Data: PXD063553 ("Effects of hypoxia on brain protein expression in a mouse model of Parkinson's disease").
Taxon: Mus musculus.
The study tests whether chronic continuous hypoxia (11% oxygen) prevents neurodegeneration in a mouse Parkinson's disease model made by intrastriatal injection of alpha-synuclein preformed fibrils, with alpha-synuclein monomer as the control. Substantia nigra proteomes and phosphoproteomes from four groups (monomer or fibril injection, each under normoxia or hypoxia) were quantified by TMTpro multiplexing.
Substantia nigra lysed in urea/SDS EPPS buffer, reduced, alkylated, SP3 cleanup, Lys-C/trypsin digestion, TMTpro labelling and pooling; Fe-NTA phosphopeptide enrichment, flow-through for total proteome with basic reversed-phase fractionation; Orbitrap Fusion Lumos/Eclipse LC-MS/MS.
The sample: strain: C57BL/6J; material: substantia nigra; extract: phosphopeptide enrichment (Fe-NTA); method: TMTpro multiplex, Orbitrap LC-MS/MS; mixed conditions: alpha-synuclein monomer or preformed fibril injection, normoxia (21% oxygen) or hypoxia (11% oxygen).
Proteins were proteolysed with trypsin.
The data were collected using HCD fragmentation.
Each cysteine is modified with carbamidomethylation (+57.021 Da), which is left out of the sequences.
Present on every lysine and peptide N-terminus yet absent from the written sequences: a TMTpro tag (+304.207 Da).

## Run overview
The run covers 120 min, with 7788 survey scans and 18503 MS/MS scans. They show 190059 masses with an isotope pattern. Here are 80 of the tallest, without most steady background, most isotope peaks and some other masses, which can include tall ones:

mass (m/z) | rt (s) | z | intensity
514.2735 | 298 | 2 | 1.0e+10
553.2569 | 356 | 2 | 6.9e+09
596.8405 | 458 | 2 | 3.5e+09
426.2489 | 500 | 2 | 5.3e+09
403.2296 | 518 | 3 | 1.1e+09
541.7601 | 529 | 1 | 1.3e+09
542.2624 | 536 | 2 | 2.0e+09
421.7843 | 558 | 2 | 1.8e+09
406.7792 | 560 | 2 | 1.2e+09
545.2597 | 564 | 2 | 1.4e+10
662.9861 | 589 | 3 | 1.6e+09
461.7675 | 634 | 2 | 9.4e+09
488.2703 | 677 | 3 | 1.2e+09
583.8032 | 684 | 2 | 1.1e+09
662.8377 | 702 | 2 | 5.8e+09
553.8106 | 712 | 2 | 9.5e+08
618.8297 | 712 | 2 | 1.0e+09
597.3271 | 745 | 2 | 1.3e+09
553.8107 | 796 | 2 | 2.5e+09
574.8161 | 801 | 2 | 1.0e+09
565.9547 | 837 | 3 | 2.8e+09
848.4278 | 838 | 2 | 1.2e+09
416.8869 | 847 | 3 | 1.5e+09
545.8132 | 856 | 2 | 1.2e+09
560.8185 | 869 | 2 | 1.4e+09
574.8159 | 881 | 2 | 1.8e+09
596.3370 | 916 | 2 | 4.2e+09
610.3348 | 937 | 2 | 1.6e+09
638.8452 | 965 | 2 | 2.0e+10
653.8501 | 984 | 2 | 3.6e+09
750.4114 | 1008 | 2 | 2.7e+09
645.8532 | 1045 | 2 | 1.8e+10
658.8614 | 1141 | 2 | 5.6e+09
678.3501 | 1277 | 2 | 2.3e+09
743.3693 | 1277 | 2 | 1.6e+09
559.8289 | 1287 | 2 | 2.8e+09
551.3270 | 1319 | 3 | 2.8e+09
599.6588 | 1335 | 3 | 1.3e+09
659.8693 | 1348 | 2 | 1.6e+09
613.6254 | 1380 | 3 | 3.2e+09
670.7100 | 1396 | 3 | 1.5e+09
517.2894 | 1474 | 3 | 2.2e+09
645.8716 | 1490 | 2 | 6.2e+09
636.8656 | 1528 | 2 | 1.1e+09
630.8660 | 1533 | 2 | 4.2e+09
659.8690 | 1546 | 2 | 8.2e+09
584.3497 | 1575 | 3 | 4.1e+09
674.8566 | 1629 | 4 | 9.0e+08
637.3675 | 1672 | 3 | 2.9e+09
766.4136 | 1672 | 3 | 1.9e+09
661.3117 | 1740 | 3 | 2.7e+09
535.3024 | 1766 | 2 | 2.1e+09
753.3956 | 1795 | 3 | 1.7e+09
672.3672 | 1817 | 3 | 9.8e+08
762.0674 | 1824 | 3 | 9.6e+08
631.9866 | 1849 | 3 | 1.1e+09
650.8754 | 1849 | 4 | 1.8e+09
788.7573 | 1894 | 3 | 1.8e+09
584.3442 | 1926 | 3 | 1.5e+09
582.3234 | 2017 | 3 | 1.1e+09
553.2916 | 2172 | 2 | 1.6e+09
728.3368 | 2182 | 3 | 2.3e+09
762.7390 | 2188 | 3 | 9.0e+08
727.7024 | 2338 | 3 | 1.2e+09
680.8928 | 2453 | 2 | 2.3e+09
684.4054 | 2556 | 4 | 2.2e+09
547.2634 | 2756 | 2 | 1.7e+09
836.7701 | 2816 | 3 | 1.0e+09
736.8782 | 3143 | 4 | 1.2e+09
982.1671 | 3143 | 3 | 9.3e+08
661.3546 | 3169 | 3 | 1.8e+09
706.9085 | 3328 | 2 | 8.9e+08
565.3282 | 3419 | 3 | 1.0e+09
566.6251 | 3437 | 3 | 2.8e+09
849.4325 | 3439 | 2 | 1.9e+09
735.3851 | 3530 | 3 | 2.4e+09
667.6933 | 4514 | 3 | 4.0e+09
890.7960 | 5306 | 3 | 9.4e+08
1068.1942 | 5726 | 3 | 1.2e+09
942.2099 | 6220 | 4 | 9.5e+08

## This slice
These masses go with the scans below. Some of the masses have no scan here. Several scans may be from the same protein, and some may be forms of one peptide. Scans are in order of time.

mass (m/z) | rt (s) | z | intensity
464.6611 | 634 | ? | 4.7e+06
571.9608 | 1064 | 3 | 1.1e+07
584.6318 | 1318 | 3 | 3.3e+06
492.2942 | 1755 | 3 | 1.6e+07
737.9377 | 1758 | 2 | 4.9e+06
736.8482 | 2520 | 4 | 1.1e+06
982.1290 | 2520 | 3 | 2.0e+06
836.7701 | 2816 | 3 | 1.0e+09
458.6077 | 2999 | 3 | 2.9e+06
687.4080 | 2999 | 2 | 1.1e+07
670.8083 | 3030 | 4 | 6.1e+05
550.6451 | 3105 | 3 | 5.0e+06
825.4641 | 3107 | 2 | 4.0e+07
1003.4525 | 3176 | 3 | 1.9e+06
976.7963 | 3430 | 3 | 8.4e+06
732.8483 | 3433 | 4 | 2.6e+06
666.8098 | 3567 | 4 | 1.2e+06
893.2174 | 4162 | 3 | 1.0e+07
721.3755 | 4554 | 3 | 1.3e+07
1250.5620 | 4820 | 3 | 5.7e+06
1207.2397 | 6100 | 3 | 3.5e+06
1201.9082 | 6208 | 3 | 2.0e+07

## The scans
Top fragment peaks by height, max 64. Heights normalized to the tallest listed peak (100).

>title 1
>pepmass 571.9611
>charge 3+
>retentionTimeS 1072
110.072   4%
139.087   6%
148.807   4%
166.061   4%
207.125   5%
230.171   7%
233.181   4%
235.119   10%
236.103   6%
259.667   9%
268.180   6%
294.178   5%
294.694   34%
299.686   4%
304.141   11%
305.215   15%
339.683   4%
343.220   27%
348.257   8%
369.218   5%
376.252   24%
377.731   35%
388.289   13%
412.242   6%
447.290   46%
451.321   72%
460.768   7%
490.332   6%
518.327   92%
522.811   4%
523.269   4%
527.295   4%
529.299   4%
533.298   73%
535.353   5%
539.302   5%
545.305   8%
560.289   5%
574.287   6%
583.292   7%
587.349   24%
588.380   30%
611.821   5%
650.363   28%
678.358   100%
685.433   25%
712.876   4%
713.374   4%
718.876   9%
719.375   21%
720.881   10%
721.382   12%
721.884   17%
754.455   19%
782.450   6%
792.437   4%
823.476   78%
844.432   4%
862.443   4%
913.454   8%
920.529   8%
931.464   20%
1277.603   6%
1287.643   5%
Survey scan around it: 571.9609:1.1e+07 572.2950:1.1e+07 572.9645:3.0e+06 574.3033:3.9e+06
Peptide: AAACPSS[+79.9663]PHK, 99%
Annotation:
ion	m/z
y_1	451.321
y_2	588.380
y_2^2	294.694
y_3	685.433
y_3^2	343.220
b_1	376.252
b_2	447.290
b_3	518.327
b_4	678.358
b_6	862.443
y_4-98	754.455
y_4-98^2	377.731
b_6-18	844.432
b_7-98	931.464
b_9-98^2	583.292
a_1	348.257
a_3	490.332
a_4	650.363
precursor-98^3	539.302
int(PH-28)	207.125
int(PH)	235.119
Imm-H	110.072
tag ion	305.215

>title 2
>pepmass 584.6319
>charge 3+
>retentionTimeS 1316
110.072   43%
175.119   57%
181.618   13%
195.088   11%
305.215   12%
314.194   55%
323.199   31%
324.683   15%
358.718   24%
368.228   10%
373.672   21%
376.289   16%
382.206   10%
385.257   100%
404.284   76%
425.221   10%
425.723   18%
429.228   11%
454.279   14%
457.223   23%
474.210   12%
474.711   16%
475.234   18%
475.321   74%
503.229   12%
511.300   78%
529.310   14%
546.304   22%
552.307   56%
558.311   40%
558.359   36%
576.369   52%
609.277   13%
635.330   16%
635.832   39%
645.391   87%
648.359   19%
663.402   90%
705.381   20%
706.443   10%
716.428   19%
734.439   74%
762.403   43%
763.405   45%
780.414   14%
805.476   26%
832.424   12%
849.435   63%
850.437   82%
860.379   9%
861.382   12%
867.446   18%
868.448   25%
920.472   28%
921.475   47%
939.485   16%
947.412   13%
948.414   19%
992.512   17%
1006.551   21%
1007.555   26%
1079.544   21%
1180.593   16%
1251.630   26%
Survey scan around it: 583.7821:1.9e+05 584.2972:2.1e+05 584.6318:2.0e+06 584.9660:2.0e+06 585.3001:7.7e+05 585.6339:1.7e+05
Peptide: VATSAASGGHGS[+79.9663]PLR, 99%
Annotation:
ion	m/z
y_1	175.119
y_3	385.257
y_5	609.277
y_6^2	373.672
y_8	860.379
y_9	947.412
y_9^2	474.210
b_1	404.284
b_2	475.321
b_3	576.369
b_4	663.402
b_5	734.439
b_6	805.476
b_9	1006.551
y_3-17	368.228
y_4-98	454.279
y_5-98	511.300
y_6-98	648.359
y_6-98^2	324.683
y_7-98	705.381
y_8-98	762.403
y_9-98	849.435
y_9-98^2	425.221
y_10-98	920.472
b_3-18	558.359
b_4-18	645.391
b_5-18	716.428
b_12-98^2	635.330
a_1	376.289
a_5	706.443
int(GH)	195.088
Imm-H	110.072
tag ion	305.215
b_9 M+1	1007.555

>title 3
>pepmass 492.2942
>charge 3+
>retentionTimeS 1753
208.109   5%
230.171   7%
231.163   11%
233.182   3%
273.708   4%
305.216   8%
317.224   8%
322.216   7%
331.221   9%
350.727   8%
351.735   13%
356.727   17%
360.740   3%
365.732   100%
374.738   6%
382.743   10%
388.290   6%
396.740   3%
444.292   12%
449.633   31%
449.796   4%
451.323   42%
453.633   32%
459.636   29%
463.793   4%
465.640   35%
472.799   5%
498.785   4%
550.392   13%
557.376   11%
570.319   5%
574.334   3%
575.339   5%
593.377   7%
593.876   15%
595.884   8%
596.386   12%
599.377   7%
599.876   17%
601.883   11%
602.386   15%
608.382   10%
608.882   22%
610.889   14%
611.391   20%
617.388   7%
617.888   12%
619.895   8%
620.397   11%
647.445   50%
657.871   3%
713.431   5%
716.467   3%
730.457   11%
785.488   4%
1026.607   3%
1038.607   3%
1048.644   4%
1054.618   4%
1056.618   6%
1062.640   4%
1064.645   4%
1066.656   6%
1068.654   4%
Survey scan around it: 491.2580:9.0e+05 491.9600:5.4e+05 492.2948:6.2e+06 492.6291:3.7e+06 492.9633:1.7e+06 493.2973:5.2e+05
Peptide: RLSS[+79.9663]PVK, 80%; else RLS[+79.9663]SPVK, 15%
Annotation for the first candidate:
ion	m/z
y_1	451.323
y_2	550.392
y_3	647.445
b_1^2	231.163
b_3^2	331.221
y_4-98	716.467
b_2-17	557.376
b_3-18^2	322.216
b_4-98	730.457
b_4-98^2	365.732
b_6-98^2	463.793
precursor-98^3	459.636
tag ion	305.216

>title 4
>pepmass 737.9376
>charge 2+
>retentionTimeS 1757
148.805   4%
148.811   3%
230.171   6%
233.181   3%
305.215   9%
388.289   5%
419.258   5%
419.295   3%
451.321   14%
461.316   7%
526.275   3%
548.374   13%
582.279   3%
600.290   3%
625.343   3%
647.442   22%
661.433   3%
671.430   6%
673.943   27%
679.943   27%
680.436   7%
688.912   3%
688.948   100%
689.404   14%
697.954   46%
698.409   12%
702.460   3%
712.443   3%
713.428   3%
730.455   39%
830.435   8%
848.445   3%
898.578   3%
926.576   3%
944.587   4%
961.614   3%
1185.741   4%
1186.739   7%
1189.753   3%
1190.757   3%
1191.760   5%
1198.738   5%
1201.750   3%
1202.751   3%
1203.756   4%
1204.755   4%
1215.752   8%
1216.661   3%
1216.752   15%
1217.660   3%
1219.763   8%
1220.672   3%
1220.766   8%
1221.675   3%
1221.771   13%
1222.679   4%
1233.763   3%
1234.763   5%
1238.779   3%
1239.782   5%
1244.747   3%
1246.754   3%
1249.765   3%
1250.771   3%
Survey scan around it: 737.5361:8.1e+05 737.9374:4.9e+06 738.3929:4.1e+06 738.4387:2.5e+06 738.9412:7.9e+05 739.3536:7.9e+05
Peptide: RLSS[+79.9663]PVK, 90%
Annotation:
ion	m/z
y_1	451.321
y_3	647.442
b_1	461.316
b_3	661.433
b_4-98	730.455
b_6-98	926.576
precursor-98^2	688.948
tag ion	305.215

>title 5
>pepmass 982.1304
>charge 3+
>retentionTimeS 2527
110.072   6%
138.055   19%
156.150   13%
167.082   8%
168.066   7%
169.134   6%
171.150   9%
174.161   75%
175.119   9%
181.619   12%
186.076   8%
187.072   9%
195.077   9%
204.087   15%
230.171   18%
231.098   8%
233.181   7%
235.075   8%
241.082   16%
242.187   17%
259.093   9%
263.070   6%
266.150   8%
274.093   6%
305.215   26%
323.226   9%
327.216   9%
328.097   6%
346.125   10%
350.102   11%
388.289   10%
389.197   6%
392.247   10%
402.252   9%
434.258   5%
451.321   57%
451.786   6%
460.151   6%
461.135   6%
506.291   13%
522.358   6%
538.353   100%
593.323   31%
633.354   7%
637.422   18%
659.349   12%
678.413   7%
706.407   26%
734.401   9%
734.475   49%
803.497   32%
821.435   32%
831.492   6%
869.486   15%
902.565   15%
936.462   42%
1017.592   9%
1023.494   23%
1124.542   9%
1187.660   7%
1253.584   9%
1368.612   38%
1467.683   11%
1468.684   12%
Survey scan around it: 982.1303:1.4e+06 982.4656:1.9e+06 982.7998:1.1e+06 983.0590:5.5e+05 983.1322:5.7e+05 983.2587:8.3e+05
Peptide: SNSLDDSTEDVQSM[+15.9949]DVS[+79.9663]PVSK, 99%
Annotation:
ion	m/z
y_1	451.321
y_2	538.353
y_3	637.422
y_4	734.475
b_1	392.247
b_2	506.291
b_3	593.323
b_4	706.407
b_5	821.435
b_6	936.462
b_7	1023.494
b_8	1124.542
b_9	1253.584
b_10	1368.612
b_11	1467.683
y_5-98	803.497
y_5-98^2	402.252
y_6-98	902.565
y_6-98^2	451.786
y_7-98	1017.592
a_4	678.413
int(TE)	231.098
int(SM[+15.9949])	235.075
int(M[+15.9949]D)	263.070
int(TED)	346.125
int(SM[+15.9949]D)	350.102
tag ion	305.215
b_11 M+1	1468.684

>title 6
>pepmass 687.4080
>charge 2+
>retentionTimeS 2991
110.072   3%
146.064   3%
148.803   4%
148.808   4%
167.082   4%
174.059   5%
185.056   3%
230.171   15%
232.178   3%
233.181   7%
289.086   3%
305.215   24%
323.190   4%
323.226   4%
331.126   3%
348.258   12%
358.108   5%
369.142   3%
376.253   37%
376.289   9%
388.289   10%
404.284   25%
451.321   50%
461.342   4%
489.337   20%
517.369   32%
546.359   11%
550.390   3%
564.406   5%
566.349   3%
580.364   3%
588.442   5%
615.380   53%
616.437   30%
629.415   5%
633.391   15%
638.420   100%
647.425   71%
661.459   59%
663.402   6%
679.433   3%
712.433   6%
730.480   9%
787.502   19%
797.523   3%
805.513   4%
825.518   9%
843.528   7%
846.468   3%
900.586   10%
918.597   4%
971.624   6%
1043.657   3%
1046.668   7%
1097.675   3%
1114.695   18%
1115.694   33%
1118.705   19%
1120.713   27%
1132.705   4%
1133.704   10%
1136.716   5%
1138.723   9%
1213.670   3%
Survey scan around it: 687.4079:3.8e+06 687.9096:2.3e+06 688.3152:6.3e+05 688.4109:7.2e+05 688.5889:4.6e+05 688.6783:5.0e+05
Peptide: ALGS[+79.9663]PLK, 99%
Annotation:
ion	m/z
y_1	451.321
y_2	564.406
y_3	661.459
b_1	376.253
b_2	489.337
b_3	546.359
y_4-98	730.480
y_5-98	787.502
y_6-98	900.586
b_4-98	615.380
b_5-98	712.433
b_6-98	825.518
a_1	348.258
a_2	461.342
precursor-98^2	638.420
tag ion	305.215

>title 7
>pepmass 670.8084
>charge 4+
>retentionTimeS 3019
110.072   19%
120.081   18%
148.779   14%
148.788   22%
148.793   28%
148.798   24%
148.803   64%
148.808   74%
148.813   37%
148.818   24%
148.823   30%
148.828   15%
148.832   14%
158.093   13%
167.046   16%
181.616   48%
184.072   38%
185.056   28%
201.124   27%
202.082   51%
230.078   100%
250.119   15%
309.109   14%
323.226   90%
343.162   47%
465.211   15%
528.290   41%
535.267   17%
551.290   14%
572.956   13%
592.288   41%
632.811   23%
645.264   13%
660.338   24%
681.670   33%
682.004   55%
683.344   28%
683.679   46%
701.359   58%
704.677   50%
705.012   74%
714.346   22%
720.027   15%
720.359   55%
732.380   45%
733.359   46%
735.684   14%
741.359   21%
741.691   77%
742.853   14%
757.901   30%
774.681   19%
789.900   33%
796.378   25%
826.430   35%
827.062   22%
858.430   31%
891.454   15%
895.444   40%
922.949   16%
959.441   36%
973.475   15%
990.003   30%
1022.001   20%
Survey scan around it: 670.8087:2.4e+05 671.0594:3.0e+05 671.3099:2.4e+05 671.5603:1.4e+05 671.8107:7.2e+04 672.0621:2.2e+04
Peptide: NDLQS[+79.9663]PTEHISDYGFGGVM[+15.9949]GR, 55%
Annotation:
ion	m/z
y_5	535.267
y_6	592.288
y_8	796.378
y_9	959.441
y_1-17	158.093
y_6-64	528.290
y_8-64	732.380
y_9-64	895.444
Imm-H	110.072
Imm-F	120.081

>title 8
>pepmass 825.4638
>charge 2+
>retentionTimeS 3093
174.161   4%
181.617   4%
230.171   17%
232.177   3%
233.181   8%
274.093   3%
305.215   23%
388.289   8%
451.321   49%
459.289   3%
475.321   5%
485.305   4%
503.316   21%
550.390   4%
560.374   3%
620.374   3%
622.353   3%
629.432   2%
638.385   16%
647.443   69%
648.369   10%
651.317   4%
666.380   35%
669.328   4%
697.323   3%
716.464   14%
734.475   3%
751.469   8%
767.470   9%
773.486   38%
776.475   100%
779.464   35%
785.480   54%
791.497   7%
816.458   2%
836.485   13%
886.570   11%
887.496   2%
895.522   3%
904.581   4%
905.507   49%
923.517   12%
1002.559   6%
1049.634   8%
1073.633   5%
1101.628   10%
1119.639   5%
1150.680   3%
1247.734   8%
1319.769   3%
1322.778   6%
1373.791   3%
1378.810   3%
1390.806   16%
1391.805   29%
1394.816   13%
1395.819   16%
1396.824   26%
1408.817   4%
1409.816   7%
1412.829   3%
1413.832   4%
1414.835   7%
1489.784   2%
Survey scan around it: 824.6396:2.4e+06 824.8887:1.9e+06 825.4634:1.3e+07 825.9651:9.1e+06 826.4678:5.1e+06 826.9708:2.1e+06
Peptide: PTYLGS[+79.9663]PVK, 99%
Annotation:
ion	m/z
y_1	451.321
y_2	550.390
y_3	647.443
b_2	503.316
b_3	666.380
b_4	779.464
b_5	836.485
y_3-18	629.432
y_4-98	716.464
y_5-98	773.486
y_6-98	886.570
y_7-98	1049.634
y_8-98	1150.680
b_2-18	485.305
b_3-18	648.369
b_6-98	905.507
b_7-98	1002.559
b_8-98	1101.628
a_2	475.321
a_3	638.385
a_4	751.469
precursor-98^2	776.475
precursor-18^2	816.458
tag ion	305.215

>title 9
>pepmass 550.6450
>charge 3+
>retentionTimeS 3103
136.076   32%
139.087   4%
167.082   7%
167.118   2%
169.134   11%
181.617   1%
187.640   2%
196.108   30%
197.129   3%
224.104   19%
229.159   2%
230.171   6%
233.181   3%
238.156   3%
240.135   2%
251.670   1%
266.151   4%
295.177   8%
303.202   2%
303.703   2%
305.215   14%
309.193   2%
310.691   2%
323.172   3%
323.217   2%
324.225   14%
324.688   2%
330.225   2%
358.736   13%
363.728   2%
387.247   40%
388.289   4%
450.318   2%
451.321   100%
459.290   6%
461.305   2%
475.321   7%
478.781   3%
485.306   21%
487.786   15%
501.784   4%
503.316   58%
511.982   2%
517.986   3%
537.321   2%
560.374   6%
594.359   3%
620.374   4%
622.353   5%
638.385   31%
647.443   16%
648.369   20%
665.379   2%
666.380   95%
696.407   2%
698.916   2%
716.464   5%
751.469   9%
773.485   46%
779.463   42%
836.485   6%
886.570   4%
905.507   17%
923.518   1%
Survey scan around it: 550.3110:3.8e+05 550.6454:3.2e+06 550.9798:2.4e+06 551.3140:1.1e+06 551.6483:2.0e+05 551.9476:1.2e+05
Same neutral mass as scan 8, at another charge and at about the same time. Shared peaks include that scan's b_2, b_3, b_4, b_5, y_1 and y_3.
Peptide: PTYLGS[+79.9663]PVK, 99%
Annotation:
ion	m/z
y_1	451.321
y_3	647.443
y_3^2	324.225
b_2	503.316
b_3	666.380
b_4	779.463
b_5	836.485
y_4-98	716.464
y_4-98^2	358.736
y_5-98	773.485
y_5-98^2	387.247
y_6-98	886.570
b_2-18	485.306
b_3-18	648.369
b_6-98	905.507
a_2	475.321
a_3	638.385
a_4	751.469
precursor-98^3	517.986
int(PV-28)	169.134
int(PV)	197.129
Imm-Y	136.076
tag ion	305.215

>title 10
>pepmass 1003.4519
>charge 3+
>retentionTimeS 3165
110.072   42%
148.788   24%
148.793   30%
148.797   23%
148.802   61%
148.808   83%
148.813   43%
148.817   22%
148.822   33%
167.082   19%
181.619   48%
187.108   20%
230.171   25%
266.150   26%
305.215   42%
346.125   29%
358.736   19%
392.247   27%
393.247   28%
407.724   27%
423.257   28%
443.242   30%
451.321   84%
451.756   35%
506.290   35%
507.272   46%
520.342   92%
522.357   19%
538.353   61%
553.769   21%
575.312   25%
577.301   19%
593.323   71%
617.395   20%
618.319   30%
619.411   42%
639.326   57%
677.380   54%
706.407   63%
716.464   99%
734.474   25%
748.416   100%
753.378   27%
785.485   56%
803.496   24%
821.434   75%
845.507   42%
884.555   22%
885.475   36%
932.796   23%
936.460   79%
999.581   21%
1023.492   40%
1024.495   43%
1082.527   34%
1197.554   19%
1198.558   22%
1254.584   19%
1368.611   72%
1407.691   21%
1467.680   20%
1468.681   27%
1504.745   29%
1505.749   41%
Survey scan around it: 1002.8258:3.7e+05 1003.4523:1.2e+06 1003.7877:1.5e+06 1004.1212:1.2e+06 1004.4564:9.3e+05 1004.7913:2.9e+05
Compared with scan 5, this peptide measures about 63.96 Da heavier. Recurring here: that scan's b_3, b_4, b_5, b_6, b_7, b_10, b_11 and y_1.
Peptide: SNSLDDSTEDVQS[+79.9663]MDVSPVS[+79.9663]K, 75%; else SNSLDDSTEDVQSMDVS[+79.9663]PVS[+79.9663]K, 25%
Annotation for the first candidate:
ion	m/z
y_1	451.321
y_2	618.319
y_4^2	407.724
b_1	392.247
b_2	506.290
b_3	593.323
b_4	706.407
b_5	821.434
b_6	936.460
b_7	1023.492
b_10	1368.611
b_11	1467.680
y_2-98	520.342
y_3-98	619.411
y_4-98	716.464
y_4-98^2	358.736
y_5-98	803.496
b_3-18	575.312
int(TED)	346.125
tag ion	305.215
b_7 M+1	1024.495
b_11 M+1	1468.681

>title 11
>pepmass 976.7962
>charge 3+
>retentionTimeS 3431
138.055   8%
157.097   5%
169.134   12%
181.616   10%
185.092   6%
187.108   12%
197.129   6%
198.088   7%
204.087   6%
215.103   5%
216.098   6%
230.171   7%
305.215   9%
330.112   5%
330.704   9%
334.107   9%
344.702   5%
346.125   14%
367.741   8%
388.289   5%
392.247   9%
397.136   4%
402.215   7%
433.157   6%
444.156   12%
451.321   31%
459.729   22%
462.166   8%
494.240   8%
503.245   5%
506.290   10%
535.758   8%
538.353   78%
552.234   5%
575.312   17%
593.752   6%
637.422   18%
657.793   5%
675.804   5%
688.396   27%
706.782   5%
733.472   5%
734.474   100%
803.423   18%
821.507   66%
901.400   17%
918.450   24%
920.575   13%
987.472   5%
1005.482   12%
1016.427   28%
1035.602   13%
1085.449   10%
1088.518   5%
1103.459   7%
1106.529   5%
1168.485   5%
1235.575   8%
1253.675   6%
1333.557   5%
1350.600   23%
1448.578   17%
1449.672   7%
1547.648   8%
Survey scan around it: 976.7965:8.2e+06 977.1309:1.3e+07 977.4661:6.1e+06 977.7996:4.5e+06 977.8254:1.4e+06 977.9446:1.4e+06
Compared with scan 5, the neutral mass is about 16.00 Da lighter. Shared peaks include that scan's b_1, b_2, y_1, y_2, y_3 and y_4.
Peptide: SNS[+79.9663]LDDSTEDVQSMDVSPVSK, 98%
Annotation:
ion	m/z
y_1	451.321
y_2	538.353
y_3	637.422
y_4	734.474
y_4^2	367.741
y_5	821.507
y_6	920.575
y_7	1035.602
y_9	1253.675
b_1	392.247
b_2	506.290
b_5	901.400
b_6	1016.427
b_7	1103.459
b_9	1333.557
b_10	1448.578
b_11	1547.648
b_3-98	575.312
b_4-98	688.396
b_5-98	803.423
b_6-98	918.450
b_7-98	1005.482
b_7-18	1085.449
b_8-98	1106.529
b_9-98	1235.575
b_10-98	1350.600
b_11-98	1449.672
int(SP-28)	157.097
int(PV-28)	169.134
int(SP)	185.092
int(VS)	187.108
int(PV)	197.129
int(QS-18)	198.088
int(DV)	215.103
int(QS)	216.098
int(SMD)	334.107
int(TED)	346.125
int(DSTE)	433.157
int(QSMD)	462.166
tag ion	305.215

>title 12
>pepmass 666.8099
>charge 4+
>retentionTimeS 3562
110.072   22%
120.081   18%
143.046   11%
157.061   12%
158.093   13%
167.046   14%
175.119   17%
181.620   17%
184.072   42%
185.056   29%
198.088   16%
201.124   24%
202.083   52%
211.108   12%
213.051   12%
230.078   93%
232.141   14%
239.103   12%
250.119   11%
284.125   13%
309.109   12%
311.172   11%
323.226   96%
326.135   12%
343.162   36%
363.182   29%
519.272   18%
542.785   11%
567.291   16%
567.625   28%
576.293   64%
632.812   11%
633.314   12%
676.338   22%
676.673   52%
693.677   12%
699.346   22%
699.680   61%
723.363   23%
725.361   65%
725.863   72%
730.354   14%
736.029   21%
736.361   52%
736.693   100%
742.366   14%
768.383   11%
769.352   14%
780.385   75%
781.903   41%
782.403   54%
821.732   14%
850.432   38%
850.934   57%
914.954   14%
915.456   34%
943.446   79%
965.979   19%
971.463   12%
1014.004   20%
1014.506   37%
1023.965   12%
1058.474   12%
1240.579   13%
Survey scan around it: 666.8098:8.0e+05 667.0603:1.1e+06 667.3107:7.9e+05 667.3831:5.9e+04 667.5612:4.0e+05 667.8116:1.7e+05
Peptide: NDLQS[+79.9663]PTEHISDYGFGGVMGR, 70%; else NDLQSPTEHIS[+79.9663]DYGFGGVMGR, 15%
Annotation for the first candidate:
ion	m/z
y_1	175.119
y_2	232.141
y_3	363.182
y_5	519.272
y_6	576.293
y_7	723.363
y_8	780.385
y_9	943.446
y_10	1058.474
y_1-17	158.093
y_12-18	1240.579
Imm-H	110.072
Imm-F	120.081

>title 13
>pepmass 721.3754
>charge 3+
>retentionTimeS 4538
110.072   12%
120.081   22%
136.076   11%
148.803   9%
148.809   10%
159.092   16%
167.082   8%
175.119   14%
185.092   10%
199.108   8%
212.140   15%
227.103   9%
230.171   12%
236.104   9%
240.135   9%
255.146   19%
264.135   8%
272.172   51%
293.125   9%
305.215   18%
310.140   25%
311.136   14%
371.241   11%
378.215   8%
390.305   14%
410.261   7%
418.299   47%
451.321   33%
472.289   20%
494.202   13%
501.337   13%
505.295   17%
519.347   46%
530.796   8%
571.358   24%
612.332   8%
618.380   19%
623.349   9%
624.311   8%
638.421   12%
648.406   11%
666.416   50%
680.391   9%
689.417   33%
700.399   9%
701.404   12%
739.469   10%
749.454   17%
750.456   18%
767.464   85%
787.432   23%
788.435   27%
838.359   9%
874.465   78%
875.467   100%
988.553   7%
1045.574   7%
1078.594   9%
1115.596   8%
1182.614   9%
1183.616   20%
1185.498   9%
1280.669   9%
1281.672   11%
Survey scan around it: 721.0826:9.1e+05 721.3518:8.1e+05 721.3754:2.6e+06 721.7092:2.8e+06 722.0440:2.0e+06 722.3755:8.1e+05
Peptide: ITFTPSS[+79.9663]GISSEVTVPR, 55%; else ITFTPS[+79.9663]SGISSEVTVPR, 40%
Annotation for the first candidate:
ion	m/z
y_1	175.119
y_2	272.172
y_3	371.241
y_4	472.289
y_5	571.358
y_6	700.399
y_7	787.432
y_8	874.465
b_1	418.299
b_2	519.347
b_3	666.416
b_4	767.464
y_2-17	255.146
b_2-18	501.337
b_3-18	648.406
b_4-18	749.454
a_1	390.305
a_3	638.421
a_4	739.469
int(PS-18)	167.082
int(PS)	185.092
int(TP)	199.108
Imm-F	120.081
tag ion	305.215

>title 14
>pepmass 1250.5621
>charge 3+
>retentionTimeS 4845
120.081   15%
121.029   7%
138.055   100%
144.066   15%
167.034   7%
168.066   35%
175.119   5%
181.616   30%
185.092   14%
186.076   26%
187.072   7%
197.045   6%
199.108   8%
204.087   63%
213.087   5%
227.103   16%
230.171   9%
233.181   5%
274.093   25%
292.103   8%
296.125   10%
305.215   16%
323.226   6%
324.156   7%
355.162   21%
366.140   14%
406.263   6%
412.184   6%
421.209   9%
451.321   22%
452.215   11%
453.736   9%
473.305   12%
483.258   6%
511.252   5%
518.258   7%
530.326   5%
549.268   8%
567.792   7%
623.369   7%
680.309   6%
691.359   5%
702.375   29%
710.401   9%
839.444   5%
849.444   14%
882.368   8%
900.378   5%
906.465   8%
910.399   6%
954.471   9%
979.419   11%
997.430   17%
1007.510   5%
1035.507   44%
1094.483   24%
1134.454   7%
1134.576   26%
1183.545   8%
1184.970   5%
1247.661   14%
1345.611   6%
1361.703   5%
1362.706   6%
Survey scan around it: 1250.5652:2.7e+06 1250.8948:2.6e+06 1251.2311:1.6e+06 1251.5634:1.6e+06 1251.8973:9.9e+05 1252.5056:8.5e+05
Peptide: TSES[+79.9663]SEEFLEEEPEQGVIDFEDESGDK, 40%; else TSESS[+79.9663]EEFLEEEPEQGVIDFEDESGDK, 30%; else TS[+79.9663]ESSEEFLEEEPEQGVIDFEDESGDK, 20%
Annotation for the first candidate:
ion	m/z
y_1	451.321
y_3	623.369
y_4	710.401
y_5	839.444
y_6	954.471
y_9	1345.611
b_1	406.263
b_7	1134.454
b_4-98	691.359
b_8-98	1183.545
Imm-F	120.081
tag ion	305.215
Likely co-fragmented peptide: PAGGDFGEVLNST[+79.9663]ANATSTMTTEPPPEQMTESP, charge 3, m/z 1250.22; its peaks: b_2 473.305, b_3 530.326, b_5 702.375, b_6 849.444, b_7 906.465, b_8 1035.507, b_9 1134.576, b_10 1247.661, b_11 1361.703

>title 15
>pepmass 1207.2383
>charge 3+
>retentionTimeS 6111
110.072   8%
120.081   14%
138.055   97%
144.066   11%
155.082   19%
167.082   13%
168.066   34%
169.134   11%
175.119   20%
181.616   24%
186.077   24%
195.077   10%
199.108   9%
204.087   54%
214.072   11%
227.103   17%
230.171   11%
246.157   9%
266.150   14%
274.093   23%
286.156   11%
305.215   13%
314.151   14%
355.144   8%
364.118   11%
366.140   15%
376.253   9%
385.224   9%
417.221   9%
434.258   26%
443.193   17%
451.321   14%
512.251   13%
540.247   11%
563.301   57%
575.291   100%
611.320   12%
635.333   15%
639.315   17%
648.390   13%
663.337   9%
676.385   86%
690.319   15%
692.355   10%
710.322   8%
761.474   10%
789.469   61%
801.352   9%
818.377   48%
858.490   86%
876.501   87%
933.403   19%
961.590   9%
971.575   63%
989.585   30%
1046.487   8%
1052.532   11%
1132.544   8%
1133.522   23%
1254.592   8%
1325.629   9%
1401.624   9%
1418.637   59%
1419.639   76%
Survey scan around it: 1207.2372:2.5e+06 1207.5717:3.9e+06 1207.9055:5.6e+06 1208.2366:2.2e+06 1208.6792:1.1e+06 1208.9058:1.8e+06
Peptide: EELISIPEFS[+79.9663]PVSEM[+15.9949]IPGMSLDQN[+0.9840]GTGNAR, 90%
Annotation:
ion	m/z
y_1	175.119
y_2	246.157
y_4	417.221
y_6	575.291
y_7	690.319
y_8	818.377
y_9	933.403
y_10	1046.487
y_11	1133.522
y_14	1418.637
b_1	434.258
b_2	563.301
b_3	676.385
b_4	789.469
b_5	876.501
b_6	989.585
y_8-17	801.352
b_5-18	858.490
b_6-18	971.575
a_3	648.390
a_4	761.474
a_6	961.590
int(PG)	155.082
int(PE-28)	199.108
int(PE)	227.103
int(SEM[+15.9949])	364.118
Imm-F	120.081
tag ion	305.215
y_14 M+1	1419.639

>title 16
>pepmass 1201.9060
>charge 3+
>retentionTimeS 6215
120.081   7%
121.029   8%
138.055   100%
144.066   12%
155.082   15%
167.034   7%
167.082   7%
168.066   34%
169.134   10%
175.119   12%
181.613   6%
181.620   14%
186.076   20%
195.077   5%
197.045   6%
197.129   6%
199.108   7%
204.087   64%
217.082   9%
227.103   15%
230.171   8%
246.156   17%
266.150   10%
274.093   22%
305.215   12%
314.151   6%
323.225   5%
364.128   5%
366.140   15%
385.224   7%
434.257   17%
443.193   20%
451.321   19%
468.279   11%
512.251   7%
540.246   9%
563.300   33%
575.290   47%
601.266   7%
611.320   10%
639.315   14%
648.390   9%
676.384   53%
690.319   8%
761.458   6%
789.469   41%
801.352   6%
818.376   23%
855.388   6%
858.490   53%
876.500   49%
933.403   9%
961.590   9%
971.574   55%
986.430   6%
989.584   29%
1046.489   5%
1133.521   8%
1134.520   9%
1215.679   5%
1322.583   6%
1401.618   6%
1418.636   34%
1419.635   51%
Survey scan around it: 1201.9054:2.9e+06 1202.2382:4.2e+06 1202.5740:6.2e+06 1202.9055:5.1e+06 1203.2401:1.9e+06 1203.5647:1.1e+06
Against scan 15, this peptide measures about 16.00 Da lighter. Recurring here: scan 15's y_2, y_6, y_7, y_8, y_9, y_10, y_11 and y_14.
Peptide: EELISIPEFS[+79.9663]PVSEMIPGMSLDQN[+0.9840]GTGNAR, 90%
Annotation:
ion	m/z
y_1	175.119
y_2	246.156
y_6	575.290
y_7	690.319
y_8	818.376
y_9	933.403
y_10	1046.489
y_11	1133.521
y_14	1418.636
b_1	434.257
b_2	563.300
b_3	676.384
b_4	789.469
b_5	876.500
b_6	989.584
b_8	1215.679
y_8-17	801.352
y_14-17	1401.618
b_5-18	858.490
b_6-18	971.574
a_3	648.390
a_6	961.590
int(PG)	155.082
int(PV-28)	169.134
int(PV)	197.129
int(PE-28)	199.108
int(SE)	217.082
int(PE)	227.103
int(S[+79.9663]PV)	364.128
int(PGMSLD)	601.266
Imm-F	120.081
tag ion	305.215
y_11 M+1	1134.520
y_14 M+1	1419.635

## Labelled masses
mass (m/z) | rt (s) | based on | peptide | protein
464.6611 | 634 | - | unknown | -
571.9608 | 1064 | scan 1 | AAACPSS[+79.9663]PHK | Srgap3
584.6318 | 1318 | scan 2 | VATSAASGGHGS[+79.9663]PLR | Map7d2
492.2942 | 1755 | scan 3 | RLSS[+79.9663]PVK (site uncertain) | Map7d2
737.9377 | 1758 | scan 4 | RLSS[+79.9663]PVK | Map7d2
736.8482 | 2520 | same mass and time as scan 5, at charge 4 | SNSLDDSTEDVQSM[+15.9949]DVS[+79.9663]PVSK | Map7d2
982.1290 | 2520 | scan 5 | SNSLDDSTEDVQSM[+15.9949]DVS[+79.9663]PVSK | Map7d2
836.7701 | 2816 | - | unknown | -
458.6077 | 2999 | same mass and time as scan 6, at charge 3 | ALGS[+79.9663]PLK | Map7d2
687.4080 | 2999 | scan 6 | ALGS[+79.9663]PLK | Map7d2
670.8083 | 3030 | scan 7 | NDLQS[+79.9663]PTEHISDYGFGGVM[+15.9949]GR (uncertain) | Srgap3, if the peptide is right
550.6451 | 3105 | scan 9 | PTYLGS[+79.9663]PVK | Map7d2
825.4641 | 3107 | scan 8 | PTYLGS[+79.9663]PVK | Map7d2
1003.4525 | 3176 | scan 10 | SNSLDDSTEDVQS[+79.9663]MDVSPVS[+79.9663]K (site uncertain) | Map7d2
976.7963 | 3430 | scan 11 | SNS[+79.9663]LDDSTEDVQSMDVSPVSK | Map7d2
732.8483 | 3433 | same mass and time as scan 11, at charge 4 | SNS[+79.9663]LDDSTEDVQSMDVSPVSK | Map7d2
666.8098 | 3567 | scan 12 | NDLQS[+79.9663]PTEHISDYGFGGVMGR (site uncertain) | Srgap3
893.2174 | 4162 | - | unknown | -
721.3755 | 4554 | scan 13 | ITFTPSS[+79.9663]GISSEVTVPR (site uncertain) | Tnr
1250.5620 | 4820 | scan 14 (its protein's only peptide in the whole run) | TSES[+79.9663]SEEFLEEEPEQGVIDFEDESGDK (site uncertain) | Fam169a (rests on one peptide)
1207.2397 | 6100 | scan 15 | EELISIPEFS[+79.9663]PVSEM[+15.9949]IPGMSLDQN[+0.9840]GTGNAR | Map7d2
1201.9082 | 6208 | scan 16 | EELISIPEFS[+79.9663]PVSEMIPGMSLDQN[+0.9840]GTGNAR | Map7d2

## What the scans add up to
- Scans 1 and 12: 2 peptides of SLIT-ROBO Rho GTPase-activating protein 3 (Srgap3, Q812A2). These scans cover residues 833-853 and 889-898 of its 1099 residues. Scan 7 may belong here too.
- Scans 2, 3, 4, 5, 6, 8, 9, 10, 11, 15 and 16: 6 peptides of MAP7 domain-containing protein 2 (Map7d2, A2AG50). These scans cover residues 252-258, 304-318, 329-335, 352-360 and 683-733 of its 781 residues.